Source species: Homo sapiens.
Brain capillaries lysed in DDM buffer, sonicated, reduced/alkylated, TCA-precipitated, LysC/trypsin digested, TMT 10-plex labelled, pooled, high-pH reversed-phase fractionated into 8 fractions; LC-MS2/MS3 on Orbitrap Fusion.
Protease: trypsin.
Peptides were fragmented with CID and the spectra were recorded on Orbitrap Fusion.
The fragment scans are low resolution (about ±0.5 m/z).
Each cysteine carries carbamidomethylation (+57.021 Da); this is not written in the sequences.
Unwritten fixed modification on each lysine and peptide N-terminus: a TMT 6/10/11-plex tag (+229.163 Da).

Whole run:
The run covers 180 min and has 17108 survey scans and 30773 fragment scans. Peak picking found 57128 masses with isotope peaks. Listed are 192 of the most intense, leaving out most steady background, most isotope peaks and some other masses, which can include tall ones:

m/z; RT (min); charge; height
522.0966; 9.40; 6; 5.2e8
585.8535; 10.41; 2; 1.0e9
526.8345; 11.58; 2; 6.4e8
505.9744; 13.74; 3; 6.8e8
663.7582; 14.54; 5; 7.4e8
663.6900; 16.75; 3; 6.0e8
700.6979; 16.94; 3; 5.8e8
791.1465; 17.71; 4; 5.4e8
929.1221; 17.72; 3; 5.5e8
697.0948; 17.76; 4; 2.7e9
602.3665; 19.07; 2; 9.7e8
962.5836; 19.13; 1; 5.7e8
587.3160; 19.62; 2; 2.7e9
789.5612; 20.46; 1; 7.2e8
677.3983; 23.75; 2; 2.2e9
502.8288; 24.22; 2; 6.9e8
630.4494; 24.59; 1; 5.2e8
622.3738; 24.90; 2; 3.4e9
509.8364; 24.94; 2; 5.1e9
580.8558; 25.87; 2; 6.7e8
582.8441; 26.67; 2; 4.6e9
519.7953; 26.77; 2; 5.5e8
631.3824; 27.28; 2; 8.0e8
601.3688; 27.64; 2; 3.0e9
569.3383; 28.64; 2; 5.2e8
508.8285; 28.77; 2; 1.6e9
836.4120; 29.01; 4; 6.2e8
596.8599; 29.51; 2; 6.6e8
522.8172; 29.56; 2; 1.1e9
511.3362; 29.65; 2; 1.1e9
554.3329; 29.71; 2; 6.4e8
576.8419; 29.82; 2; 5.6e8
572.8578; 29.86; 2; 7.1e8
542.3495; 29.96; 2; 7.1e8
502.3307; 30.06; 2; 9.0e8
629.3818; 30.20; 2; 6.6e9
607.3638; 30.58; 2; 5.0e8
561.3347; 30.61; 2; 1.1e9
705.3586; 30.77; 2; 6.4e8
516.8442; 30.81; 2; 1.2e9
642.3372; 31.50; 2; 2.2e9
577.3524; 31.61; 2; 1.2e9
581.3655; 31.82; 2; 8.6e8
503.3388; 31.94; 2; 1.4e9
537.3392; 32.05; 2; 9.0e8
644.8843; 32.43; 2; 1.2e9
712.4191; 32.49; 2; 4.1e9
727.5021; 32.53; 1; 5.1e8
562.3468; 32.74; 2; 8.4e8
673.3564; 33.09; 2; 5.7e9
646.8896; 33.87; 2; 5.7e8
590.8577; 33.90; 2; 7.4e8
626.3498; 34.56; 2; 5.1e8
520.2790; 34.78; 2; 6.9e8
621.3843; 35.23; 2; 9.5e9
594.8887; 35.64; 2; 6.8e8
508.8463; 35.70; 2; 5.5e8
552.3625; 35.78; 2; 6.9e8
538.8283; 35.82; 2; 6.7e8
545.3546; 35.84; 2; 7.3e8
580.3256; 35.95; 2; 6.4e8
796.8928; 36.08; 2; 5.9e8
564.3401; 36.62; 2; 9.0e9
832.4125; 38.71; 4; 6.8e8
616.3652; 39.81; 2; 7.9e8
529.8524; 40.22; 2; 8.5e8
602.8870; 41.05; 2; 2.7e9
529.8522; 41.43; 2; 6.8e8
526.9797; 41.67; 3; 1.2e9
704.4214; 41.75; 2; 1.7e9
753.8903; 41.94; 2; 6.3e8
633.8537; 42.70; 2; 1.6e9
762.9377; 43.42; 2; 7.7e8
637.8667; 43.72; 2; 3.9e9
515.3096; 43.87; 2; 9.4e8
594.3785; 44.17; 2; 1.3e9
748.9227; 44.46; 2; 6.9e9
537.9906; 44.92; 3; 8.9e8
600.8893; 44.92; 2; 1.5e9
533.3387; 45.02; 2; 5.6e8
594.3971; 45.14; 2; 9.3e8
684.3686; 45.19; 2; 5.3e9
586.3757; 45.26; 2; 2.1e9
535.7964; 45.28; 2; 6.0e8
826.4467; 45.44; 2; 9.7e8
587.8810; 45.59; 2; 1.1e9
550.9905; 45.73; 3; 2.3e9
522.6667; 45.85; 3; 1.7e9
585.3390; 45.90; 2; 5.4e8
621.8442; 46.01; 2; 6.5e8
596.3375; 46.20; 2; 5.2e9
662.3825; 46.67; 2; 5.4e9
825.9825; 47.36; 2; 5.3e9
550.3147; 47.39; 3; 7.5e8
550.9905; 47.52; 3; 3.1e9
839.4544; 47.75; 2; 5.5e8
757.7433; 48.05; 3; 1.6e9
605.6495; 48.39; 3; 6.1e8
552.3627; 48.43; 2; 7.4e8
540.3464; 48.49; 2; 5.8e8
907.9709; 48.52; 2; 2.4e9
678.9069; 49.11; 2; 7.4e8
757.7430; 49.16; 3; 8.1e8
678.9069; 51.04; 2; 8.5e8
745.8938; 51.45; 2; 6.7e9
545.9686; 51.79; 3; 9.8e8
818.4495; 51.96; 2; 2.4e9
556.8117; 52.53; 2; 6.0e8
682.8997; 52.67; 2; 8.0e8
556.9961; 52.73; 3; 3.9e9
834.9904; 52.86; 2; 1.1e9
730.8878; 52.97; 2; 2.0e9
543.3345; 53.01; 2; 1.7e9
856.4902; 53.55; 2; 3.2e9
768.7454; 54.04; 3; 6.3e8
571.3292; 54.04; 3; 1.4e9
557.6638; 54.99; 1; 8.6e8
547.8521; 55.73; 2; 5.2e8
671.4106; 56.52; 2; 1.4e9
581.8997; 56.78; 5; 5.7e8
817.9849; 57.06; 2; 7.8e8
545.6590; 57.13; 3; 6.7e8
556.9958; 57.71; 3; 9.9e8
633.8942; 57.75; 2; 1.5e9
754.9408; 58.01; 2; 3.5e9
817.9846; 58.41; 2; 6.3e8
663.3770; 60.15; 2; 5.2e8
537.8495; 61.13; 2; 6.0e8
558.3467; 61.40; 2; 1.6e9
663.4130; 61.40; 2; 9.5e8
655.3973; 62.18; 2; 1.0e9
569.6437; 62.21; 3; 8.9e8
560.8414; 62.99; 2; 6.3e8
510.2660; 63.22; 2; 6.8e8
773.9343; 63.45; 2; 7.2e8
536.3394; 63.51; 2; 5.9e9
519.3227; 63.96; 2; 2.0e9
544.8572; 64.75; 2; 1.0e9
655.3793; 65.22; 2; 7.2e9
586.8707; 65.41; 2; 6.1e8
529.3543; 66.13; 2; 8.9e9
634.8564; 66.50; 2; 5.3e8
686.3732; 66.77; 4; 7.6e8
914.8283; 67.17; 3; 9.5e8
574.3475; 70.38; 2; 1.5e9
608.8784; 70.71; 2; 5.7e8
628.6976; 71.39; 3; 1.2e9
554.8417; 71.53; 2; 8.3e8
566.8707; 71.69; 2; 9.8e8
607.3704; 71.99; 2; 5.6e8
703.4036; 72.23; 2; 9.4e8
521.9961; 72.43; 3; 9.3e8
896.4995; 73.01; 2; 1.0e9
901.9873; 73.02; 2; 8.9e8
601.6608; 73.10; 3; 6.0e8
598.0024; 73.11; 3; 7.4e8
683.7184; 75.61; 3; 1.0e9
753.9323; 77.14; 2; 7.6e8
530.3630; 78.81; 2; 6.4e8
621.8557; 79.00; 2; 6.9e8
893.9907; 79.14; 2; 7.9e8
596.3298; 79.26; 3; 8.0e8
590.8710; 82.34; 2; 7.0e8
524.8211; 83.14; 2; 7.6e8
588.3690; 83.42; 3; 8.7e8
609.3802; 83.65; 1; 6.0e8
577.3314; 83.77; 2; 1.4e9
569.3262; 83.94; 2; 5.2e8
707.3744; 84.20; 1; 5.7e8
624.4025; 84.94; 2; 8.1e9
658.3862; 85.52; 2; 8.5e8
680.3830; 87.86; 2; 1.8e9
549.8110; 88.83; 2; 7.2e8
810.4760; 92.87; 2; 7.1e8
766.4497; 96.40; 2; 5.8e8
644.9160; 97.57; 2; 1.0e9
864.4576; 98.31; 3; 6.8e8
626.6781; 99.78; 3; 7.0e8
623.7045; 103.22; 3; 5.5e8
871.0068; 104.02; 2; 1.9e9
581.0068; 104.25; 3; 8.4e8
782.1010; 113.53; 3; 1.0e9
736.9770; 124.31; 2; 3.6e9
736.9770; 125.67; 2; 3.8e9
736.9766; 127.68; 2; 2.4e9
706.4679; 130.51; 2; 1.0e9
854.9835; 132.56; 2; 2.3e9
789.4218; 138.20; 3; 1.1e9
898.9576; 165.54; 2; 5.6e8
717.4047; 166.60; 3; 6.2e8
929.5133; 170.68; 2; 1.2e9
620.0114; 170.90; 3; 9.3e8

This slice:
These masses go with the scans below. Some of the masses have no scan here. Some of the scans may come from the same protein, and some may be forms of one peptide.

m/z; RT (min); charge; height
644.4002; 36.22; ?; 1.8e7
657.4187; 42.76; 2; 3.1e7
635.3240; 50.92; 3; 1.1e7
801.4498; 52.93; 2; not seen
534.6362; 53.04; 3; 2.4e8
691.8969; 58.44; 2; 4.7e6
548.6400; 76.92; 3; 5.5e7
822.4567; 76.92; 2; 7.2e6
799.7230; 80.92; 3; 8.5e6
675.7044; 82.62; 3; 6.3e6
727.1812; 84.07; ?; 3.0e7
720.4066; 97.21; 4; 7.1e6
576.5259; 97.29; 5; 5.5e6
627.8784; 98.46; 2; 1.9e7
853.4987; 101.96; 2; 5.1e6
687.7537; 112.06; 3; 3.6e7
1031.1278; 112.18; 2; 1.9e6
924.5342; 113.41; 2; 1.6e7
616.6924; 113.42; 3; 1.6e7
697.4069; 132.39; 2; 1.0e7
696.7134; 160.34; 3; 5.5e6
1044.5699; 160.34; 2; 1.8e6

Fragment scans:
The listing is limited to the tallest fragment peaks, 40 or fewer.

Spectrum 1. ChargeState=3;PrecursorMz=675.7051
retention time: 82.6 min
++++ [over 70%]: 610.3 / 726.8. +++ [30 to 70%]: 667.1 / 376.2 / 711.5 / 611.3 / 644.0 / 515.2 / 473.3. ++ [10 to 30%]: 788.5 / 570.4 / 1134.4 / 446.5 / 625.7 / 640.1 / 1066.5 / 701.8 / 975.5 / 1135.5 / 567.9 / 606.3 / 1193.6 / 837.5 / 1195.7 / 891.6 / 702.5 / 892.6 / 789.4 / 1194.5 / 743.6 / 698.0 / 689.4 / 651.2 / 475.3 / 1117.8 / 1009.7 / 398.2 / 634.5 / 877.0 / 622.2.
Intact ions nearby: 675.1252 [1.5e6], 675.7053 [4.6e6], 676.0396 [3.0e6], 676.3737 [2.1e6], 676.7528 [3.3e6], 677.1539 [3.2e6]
Potential peptides:
1. FSPAGVEGCPALPHK: highly likely, 90%
Protein: Alpha-aminoadipic semialdehyde synthase, mitochondrial (AASS, Q9UDR5)
Peak annotations: 376.2 is y1, 446.5 is y10^3+ or y6^2+, 567.9 is b9^2+, 610.3 is y3, 611.3 is y3 13C, 689.4 is b5, 788.5 is b6, 789.4 is b6 13C, 891.6 is y6, 1134.4 is b9, 1135.5 is b9 13C

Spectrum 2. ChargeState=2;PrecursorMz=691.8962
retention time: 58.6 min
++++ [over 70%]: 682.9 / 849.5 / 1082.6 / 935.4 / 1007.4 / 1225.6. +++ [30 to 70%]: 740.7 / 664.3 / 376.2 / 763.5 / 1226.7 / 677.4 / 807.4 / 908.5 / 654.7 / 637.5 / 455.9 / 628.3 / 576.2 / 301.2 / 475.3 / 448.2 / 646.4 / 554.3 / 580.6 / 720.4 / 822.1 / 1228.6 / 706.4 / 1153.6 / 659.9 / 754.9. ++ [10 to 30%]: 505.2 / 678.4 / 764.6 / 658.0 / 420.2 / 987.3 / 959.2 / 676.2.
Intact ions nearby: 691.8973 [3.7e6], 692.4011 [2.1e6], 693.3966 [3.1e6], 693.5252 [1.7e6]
Potential peptides:
1. AFGATCAVK: almost certain, 99%
Protein: Agrin (AGRN, O00468)
Peak annotations: 301.2 is b1, 376.2 is y1, 420.2 is a2, 448.2 is b2, 475.3 is y2, 505.2 is b3, 576.2 is b4, 677.4 is b5, 678.4 is b5 13C, 682.9 is prec-H2O^2+, 706.4 is y4, 807.4 is y5, 908.5 is b7, 935.4 is y7, 1007.4 is b8, 1082.6 is y8

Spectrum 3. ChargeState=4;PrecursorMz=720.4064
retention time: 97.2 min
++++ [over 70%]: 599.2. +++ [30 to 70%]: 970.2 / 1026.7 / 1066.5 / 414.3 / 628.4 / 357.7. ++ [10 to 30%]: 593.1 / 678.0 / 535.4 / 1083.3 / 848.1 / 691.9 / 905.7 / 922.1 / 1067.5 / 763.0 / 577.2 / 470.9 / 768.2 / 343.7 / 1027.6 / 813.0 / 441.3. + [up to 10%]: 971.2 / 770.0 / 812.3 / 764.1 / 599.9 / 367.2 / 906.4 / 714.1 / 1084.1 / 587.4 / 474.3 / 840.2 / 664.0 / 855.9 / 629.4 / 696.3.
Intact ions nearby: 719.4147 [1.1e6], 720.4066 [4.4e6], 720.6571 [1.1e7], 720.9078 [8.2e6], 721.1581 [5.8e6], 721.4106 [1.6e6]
Potential peptides:
1. HPLHLLEDAVTKPELRPCPTP: almost certain, 99%
Protein: Agrin (AGRN, O00468)
Peak annotations: 357.7 is b4^2+, 367.2 is b1, 414.3 is b5^2+, 470.9 is b6^2+, 474.3 is y4, 535.4 is b7^2+, 577.2 is b3, 593.1 is b8^2+, 628.4 is b9^2+, 678.0 is b10^2+, 696.3 is b4-H2O, 763.0 is y11^2+, 768.2 is y18^3+, 812.3 is y12^2+, 848.1 is y13^2+, 855.9 is b18^3+, 905.7 is y14^2+, 922.1 is b20^3+, 970.2 is y15^2+, 1026.7 is y16^2+, 1066.5 is y9, 1067.5 is y9 13C, 1083.3 is y17^2+

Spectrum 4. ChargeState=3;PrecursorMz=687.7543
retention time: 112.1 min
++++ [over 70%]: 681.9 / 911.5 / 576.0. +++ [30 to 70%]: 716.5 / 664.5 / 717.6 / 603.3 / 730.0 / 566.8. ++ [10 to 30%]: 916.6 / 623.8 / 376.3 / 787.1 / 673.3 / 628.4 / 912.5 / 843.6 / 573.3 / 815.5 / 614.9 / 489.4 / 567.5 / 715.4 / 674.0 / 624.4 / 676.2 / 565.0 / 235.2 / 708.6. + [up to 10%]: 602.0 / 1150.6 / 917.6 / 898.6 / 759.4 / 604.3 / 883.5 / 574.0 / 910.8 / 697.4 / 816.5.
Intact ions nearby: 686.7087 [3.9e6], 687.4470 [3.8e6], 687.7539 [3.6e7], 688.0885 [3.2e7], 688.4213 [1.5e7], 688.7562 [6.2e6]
Potential peptides:
1. VLGESPVPHTVLNLK: almost certain, 99%
Protein: a variant or close relative of Agrin (AGRN, O00468)
Peak annotations: 376.3 is y1, 489.4 is y2, 566.8 is y8-H2O^2+, 573.3 is b9^2+, 576.0 is y8^2+, 603.3 is y3, 604.3 is y3 13C, 614.9 is b10-H2O^2+, 623.8 is b10^2+, 628.4 is b4, 664.5 is b11-H2O^2+, 673.3 is b11^2+, 674.0 is y10^2+, 681.9 is prec-H2O^3+, 697.4 is b5-H2O, 708.6 is y11-H2O^2+, 715.4 is b5, 716.5 is y4, 730.0 is b12^2+, 787.1 is b13^2+, 815.5 is y5, 816.5 is y5 13C, 843.6 is b14^2+, 883.5 is a7, 898.6 is y6-H2O, 911.5 is b7, 912.5 is b7 13C, 916.6 is y6, 917.6 is y6 13C, 1150.6 is y8

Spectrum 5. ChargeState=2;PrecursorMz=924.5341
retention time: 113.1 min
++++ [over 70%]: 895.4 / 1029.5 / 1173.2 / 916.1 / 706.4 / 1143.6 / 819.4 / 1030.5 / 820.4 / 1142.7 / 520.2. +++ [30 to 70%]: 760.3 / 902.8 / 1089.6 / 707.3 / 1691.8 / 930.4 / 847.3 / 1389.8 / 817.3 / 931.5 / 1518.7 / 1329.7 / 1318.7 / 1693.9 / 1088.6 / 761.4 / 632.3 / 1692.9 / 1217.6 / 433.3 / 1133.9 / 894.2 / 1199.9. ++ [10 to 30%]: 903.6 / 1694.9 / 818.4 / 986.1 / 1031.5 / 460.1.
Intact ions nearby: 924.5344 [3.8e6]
Potential peptides:
1. TEATQGLVLWSGK: almost certain, 99%
Protein: Agrin (AGRN, O00468)
Peak annotations: 433.3 is y2, 460.1 is b2, 520.2 is y3, 632.3 is b4, 706.4 is y4, 760.3 is b5, 761.4 is b5 13C, 817.3 is b6, 819.4 is y5, 930.4 is b7, 931.5 is b7 13C, 1029.5 is b8, 1030.5 is b8 13C, 1031.5 is y7, 1088.6 is y8, 1142.7 is b9

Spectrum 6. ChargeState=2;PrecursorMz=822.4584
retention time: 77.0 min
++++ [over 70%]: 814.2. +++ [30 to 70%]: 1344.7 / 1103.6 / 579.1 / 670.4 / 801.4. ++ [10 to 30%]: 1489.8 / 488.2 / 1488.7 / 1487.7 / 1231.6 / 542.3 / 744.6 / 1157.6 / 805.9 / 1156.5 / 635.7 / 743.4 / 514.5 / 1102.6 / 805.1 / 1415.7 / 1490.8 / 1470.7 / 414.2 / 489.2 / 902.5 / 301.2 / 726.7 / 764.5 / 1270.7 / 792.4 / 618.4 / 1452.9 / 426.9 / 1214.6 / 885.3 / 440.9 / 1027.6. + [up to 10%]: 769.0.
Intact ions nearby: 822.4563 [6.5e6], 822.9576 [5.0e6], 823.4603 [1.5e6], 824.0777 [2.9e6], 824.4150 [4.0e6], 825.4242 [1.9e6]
Potential peptides:
1. ALQSNHFELSLR: almost certain, 99%
Protein: Agrin (AGRN, O00468)
Peak annotations: 301.2 is b1, 414.2 is b2, 440.9 is b6^2+, 488.2 is y4, 514.5 is a3 or b7^2+, 542.3 is b3, 579.1 is b8^2+, 743.4 is b5, 764.5 is y6, 814.2 is prec-NH3^2+, 1027.6 is b7, 1102.6 is y9, 1156.5 is b8

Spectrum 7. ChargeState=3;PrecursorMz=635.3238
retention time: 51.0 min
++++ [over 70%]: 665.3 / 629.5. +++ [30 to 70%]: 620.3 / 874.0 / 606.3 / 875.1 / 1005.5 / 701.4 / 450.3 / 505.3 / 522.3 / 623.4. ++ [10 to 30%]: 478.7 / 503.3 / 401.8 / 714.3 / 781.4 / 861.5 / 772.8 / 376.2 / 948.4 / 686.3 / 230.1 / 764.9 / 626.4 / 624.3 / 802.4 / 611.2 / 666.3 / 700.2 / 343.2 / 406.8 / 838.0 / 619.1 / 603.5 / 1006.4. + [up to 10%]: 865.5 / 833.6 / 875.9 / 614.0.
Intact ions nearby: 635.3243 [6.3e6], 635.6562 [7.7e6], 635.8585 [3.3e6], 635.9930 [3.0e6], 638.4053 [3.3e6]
Potential peptides:
1. LCPGGFSGPHCEK: almost certain, 99%
Protein: Agrin (AGRN, O00468)
Peak annotations: 343.2 is b1, 376.2 is y1, 401.8 is y4^2+, 450.3 is y5^2+, 478.7 is y6^2+, 503.3 is b2, 505.3 is y2, 522.3 is y7^2+, 620.3 is b10^2+, 629.5 is prec-H2O^3+, 665.3 is y3, 666.3 is y3 13C, 686.3 is a5, 700.2 is b11^2+, 701.4 is y11^2+, 714.3 is b5, 764.9 is b12^2+, 781.4 is y12^2+, 802.4 is y4, 861.5 is b6, 948.4 is b7, 1005.5 is b8, 1006.4 is b8 13C

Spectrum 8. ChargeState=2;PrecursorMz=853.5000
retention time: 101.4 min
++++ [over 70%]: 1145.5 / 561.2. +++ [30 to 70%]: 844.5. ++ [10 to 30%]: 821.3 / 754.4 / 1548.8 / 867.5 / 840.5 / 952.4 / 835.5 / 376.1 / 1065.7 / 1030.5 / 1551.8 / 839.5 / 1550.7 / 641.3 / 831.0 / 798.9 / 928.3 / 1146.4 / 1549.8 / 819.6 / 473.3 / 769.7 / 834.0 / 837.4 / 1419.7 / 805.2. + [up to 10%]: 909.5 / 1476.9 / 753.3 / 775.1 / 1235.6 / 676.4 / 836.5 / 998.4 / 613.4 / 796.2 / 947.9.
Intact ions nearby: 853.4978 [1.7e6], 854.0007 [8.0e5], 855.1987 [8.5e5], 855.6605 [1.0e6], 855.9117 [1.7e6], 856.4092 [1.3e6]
Potential peptides:
1. GPSGLLLYN[Deamidated]GQK: almost certain, 99%
Protein: Agrin (AGRN, O00468)
Peak annotations: 376.1 is y1, 561.2 is y3, 613.4 is a5, 641.3 is b5, 676.4 is y4, 754.4 is b6, 821.3 is y5-H2O, 839.5 is y5, 844.5 is prec-H2O^2+, 867.5 is b7, 952.4 is y6, 1030.5 is b8, 1065.7 is y7, 1145.5 is b9, 1146.4 is b9 13C, 1235.6 is y9, 1419.7 is y11

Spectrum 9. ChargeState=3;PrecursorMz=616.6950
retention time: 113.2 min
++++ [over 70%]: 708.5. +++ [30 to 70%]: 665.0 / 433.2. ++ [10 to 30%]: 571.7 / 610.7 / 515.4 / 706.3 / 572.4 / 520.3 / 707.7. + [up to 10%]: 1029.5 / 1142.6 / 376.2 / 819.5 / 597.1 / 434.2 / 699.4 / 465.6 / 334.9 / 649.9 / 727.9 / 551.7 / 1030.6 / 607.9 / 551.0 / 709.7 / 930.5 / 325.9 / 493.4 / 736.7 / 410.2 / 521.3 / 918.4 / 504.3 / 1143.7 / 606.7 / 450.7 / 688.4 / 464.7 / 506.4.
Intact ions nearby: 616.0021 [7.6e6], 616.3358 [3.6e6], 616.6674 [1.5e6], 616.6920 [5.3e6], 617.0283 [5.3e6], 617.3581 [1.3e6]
The same neutral mass as scan 5, at another charge and at about the same time. Shared peaks include scan 5's b7, b8, b9, y2, y3, y4 and y5.
Potential peptides:
1. TEATQGLVLWSGK: almost certain, 99%
Protein: Agrin (AGRN, O00468)
Peak annotations: 376.2 is y1, 410.2 is y5^2+, 433.2 is y2, 434.2 is y2 13C, 450.7 is y6-H2O^2+, 465.6 is b7^2+, 515.4 is b8^2+, 520.3 is y3, 521.3 is y3 13C, 571.7 is b9^2+, 610.7 is prec-H2O^3+, 665.0 is b10^2+, 688.4 is y4-H2O, 699.4 is b11-H2O^2+, 706.3 is y4, 708.5 is b11^2+, 727.9 is b12-H2O^2+, 819.5 is y5, 918.4 is y6, 930.5 is b7, 1029.5 is b8, 1030.6 is b8 13C, 1142.6 is b9, 1143.7 is b9 13C

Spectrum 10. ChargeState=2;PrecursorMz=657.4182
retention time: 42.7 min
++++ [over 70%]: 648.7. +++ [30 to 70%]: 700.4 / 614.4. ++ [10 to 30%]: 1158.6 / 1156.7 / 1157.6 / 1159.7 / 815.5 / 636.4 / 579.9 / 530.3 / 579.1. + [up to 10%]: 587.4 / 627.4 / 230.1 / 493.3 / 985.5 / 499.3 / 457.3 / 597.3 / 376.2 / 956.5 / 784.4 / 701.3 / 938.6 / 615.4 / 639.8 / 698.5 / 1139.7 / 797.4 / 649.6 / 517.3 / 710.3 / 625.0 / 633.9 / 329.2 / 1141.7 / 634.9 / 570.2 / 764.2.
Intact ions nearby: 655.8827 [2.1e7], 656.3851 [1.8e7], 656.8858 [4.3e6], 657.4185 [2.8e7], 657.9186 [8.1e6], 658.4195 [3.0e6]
Potential peptides:
1. LRDLGPGK: almost certain, 99%
Protein: Agrin (AGRN, O00468)
Peak annotations: 376.2 is y1, 499.3 is b2, 530.3 is y3, 587.4 is y4, 597.3 is b3-NH3, 614.4 is b3, 615.4 is b3 13C, 648.7 is prec-H2O^2+, 700.4 is y5, 701.3 is y5 13C, 784.4 is b5, 797.4 is y6-H2O, 815.5 is y6, 938.6 is b7

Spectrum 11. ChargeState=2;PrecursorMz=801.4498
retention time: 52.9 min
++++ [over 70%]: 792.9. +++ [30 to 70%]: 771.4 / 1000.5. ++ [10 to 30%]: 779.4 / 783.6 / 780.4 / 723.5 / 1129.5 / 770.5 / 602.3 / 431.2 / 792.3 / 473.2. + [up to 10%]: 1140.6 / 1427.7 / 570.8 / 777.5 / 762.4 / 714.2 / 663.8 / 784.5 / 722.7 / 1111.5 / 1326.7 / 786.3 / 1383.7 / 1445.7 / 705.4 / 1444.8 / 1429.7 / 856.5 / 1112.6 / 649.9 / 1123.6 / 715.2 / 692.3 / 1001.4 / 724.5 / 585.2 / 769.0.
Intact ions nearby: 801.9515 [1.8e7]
Potential peptides:
1. SREPVTLGAWTR: highly likely, 90%
Protein: Agrin (AGRN, O00468)
Peak annotations: 473.2 is b2, 570.8 is b9^2+, 585.2 is b3-NH3, 602.3 is b3, 663.8 is b10^2+, 770.5 is a5, 786.3 is y7-H2O, 792.3 is prec-H2O^2+, 1000.5 is y9, 1001.4 is y9 13C, 1111.5 is y10-H2O, 1123.6 is b9-NH3, 1129.5 is y10, 1140.6 is b9, 1326.7 is b10, 1427.7 is b11

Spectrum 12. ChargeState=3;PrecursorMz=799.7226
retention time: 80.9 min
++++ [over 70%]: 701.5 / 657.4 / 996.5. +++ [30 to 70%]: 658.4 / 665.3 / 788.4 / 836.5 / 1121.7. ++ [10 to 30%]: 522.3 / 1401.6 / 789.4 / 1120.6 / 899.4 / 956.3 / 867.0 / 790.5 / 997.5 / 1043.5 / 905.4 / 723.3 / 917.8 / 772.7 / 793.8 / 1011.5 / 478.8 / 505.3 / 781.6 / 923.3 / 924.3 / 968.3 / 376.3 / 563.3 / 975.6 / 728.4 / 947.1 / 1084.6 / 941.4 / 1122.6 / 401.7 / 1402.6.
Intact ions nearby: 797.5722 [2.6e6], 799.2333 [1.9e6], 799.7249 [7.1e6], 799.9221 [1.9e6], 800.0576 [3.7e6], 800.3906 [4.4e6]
Compared with scan 7, the neutral mass is about 493.20 Da heavier. The peaks in common include scan 7's y1, y2, y3, y4^2+, y6^2+, y7^2+, y11^2+ and y12^2+. Moved by the same mass, divided by the ion's charge: scan 7's b1 to 836.5 (b5 here), b2 to 996.5 (b6 here), b10^2+ to 867.0 (b14^2+ here), b11^2+ to 947.1 (b15^2+ here), b12^2+ to 1011.5 (b16^2+ here).
Potential peptides:
1. AYVCLCPGGFSGPHCEK: almost certain, 99%
Protein: Agrin (AGRN, O00468)
Peak annotations: 376.3 is y1, 401.7 is y4^2+, 478.8 is y6^2+, 505.3 is y2, 522.3 is y7^2+, 563.3 is b3, 665.3 is y3, 701.5 is y11^2+, 723.3 is b4, 781.6 is y12^2+, 793.8 is prec-H2O^3+, 836.5 is b5, 867.0 is b14^2+, 899.4 is y5, 917.8 is y14^2+, 947.1 is b15^2+, 956.3 is y6, 996.5 is b6, 997.5 is b6 13C, 1011.5 is b16^2+, 1043.5 is y7, 1401.6 is y11, 1402.6 is y11 13C

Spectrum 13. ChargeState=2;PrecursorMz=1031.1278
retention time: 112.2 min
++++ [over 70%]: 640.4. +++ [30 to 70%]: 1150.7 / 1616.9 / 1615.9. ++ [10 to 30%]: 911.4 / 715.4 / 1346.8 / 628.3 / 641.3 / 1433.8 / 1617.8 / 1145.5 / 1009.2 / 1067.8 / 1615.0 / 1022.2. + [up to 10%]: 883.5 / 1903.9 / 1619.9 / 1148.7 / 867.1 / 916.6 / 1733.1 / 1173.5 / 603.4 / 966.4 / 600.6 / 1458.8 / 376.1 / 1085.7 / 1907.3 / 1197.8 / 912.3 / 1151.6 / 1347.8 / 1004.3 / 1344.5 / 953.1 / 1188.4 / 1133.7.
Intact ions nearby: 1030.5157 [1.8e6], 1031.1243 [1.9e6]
The same neutral mass as scan 4, at another charge and at about the same time. Shared peaks include that scan's b4, b5, b7, y1, y3, y6 and y8.
Potential peptides:
1. VLGESPVPHTVLNLK: almost certain, 99%
Protein: a variant or close relative of Agrin (AGRN, O00468)
Peak annotations: 376.1 is y1, 603.4 is y3, 628.3 is b4, 715.4 is b5, 867.1 is y14^2+, 883.5 is a7, 911.4 is b7, 912.3 is b7 13C, 916.6 is y6, 1022.2 is prec-H2O^2+, 1133.7 is y8-NH3, 1145.5 is b9, 1150.7 is y8, 1151.6 is y8 13C, 1346.8 is y10, 1347.8 is y10 13C, 1433.8 is y11, 1458.8 is b12, 1619.9 is y13, 1733.1 is y14

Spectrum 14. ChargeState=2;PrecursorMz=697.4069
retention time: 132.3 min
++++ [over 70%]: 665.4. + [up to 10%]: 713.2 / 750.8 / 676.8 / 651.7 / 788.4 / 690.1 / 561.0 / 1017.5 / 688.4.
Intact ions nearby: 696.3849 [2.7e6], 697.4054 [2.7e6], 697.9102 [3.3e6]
Potential peptides:
1. M[Oxidation]ALEVVFLAR: highly likely, 90%
Protein: Agrin (AGRN, O00468)
Peak annotations: no ion series assigned

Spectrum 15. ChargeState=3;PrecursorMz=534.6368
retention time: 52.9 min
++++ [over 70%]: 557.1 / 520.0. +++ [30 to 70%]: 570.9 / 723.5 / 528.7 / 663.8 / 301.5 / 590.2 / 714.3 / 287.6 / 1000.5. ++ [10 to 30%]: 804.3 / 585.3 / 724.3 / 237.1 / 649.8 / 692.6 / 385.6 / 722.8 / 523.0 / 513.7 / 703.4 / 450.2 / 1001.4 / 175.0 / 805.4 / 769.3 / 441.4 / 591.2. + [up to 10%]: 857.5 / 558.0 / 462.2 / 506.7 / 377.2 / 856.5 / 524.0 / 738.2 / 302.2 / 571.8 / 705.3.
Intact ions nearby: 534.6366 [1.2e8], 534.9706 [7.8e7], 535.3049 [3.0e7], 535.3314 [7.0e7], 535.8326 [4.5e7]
The same neutral mass as scan 11, at another charge and at about the same time. Shared peaks include scan 11's b9^2+, b10^2+ and y9.
Potential peptides:
1. SREPVTLGAWTR: almost certain, 99%
Protein: Agrin (AGRN, O00468)
Peak annotations: 175.0 is y1, 237.1 is b2^2+, 301.5 is b3^2+, 441.4 is b6-H2O^2+, 450.2 is b6^2+, 462.2 is y3, 506.7 is b7^2+, 528.7 is prec-H2O^3+, 570.9 is b9^2+, 585.3 is b3-NH3, 590.2 is y5, 591.2 is y5 13C, 663.8 is b10^2+, 703.4 is y6, 705.3 is b11-H2O^2+, 714.3 is b11^2+, 804.3 is y7, 805.4 is y7 13C, 1000.5 is y9, 1001.4 is y9 13C

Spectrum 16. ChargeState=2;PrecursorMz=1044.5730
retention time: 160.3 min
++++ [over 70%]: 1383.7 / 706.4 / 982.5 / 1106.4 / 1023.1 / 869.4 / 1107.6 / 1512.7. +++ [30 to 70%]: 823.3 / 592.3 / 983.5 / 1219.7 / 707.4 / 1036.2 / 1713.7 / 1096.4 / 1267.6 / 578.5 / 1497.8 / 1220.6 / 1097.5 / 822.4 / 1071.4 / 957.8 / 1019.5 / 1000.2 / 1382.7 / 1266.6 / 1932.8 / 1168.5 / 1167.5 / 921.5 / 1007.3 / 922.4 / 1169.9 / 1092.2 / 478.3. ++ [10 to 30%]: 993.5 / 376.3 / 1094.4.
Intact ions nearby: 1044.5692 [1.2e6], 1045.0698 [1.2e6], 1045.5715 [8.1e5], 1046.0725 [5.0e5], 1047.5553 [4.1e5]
Potential peptides:
1. TFVEYLNAVTESEK: highly likely, 90%
Protein: a variant or close relative of Agrin (AGRN, O00468)
Peak annotations: 376.3 is y1, 478.3 is b2, 592.3 is y3, 706.4 is b4, 707.4 is b4 13C, 822.4 is y5, 869.4 is b5, 921.5 is y6, 982.5 is b6, 983.5 is b6 13C, 1096.4 is b7, 1106.4 is y8, 1167.5 is b8, 1219.7 is y9, 1220.6 is y9 13C, 1266.6 is b9, 1382.7 is y10

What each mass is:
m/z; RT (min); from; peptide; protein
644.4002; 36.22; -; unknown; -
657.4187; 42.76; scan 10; LRDLGPGK; AGRN
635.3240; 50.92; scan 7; LCPGGFSGPHCEK; AGRN
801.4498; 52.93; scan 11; SREPVTLGAWTR; AGRN
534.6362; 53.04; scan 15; SREPVTLGAWTR; AGRN
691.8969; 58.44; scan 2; AFGATCAVK; AGRN
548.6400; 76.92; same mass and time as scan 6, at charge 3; ALQSNHFELSLR; AGRN
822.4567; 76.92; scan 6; ALQSNHFELSLR; AGRN
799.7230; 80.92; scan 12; AYVCLCPGGFSGPHCEK; AGRN
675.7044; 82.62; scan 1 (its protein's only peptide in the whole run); FSPAGVEGCPALPHK; AASS (rests on one peptide)
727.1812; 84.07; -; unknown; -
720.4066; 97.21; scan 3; HPLHLLEDAVTKPELRPCPTP; AGRN
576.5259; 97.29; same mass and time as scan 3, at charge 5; HPLHLLEDAVTKPELRPCPTP; AGRN
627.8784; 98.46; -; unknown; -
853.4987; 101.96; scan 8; GPSGLLLYN[Deamidated]GQK; AGRN
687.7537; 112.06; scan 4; VLGESPVPHTVLNLK; a variant or close relative of AGRN
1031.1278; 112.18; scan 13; VLGESPVPHTVLNLK; a variant or close relative of AGRN
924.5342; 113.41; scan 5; TEATQGLVLWSGK; AGRN
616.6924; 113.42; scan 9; TEATQGLVLWSGK; AGRN
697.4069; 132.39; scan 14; M[Oxidation]ALEVVFLAR; AGRN
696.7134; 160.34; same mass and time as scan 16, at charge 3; TFVEYLNAVTESEK; a variant or close relative of AGRN
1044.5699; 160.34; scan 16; TFVEYLNAVTESEK; a variant or close relative of AGRN

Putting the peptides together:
- Scans 2, 3, 4, 5, 6, 7, 8, 9, 10, 11, 12, 13, 14, 15 and 16: 12 peptides of Agrin (AGRN, O00468) or of its close relatives.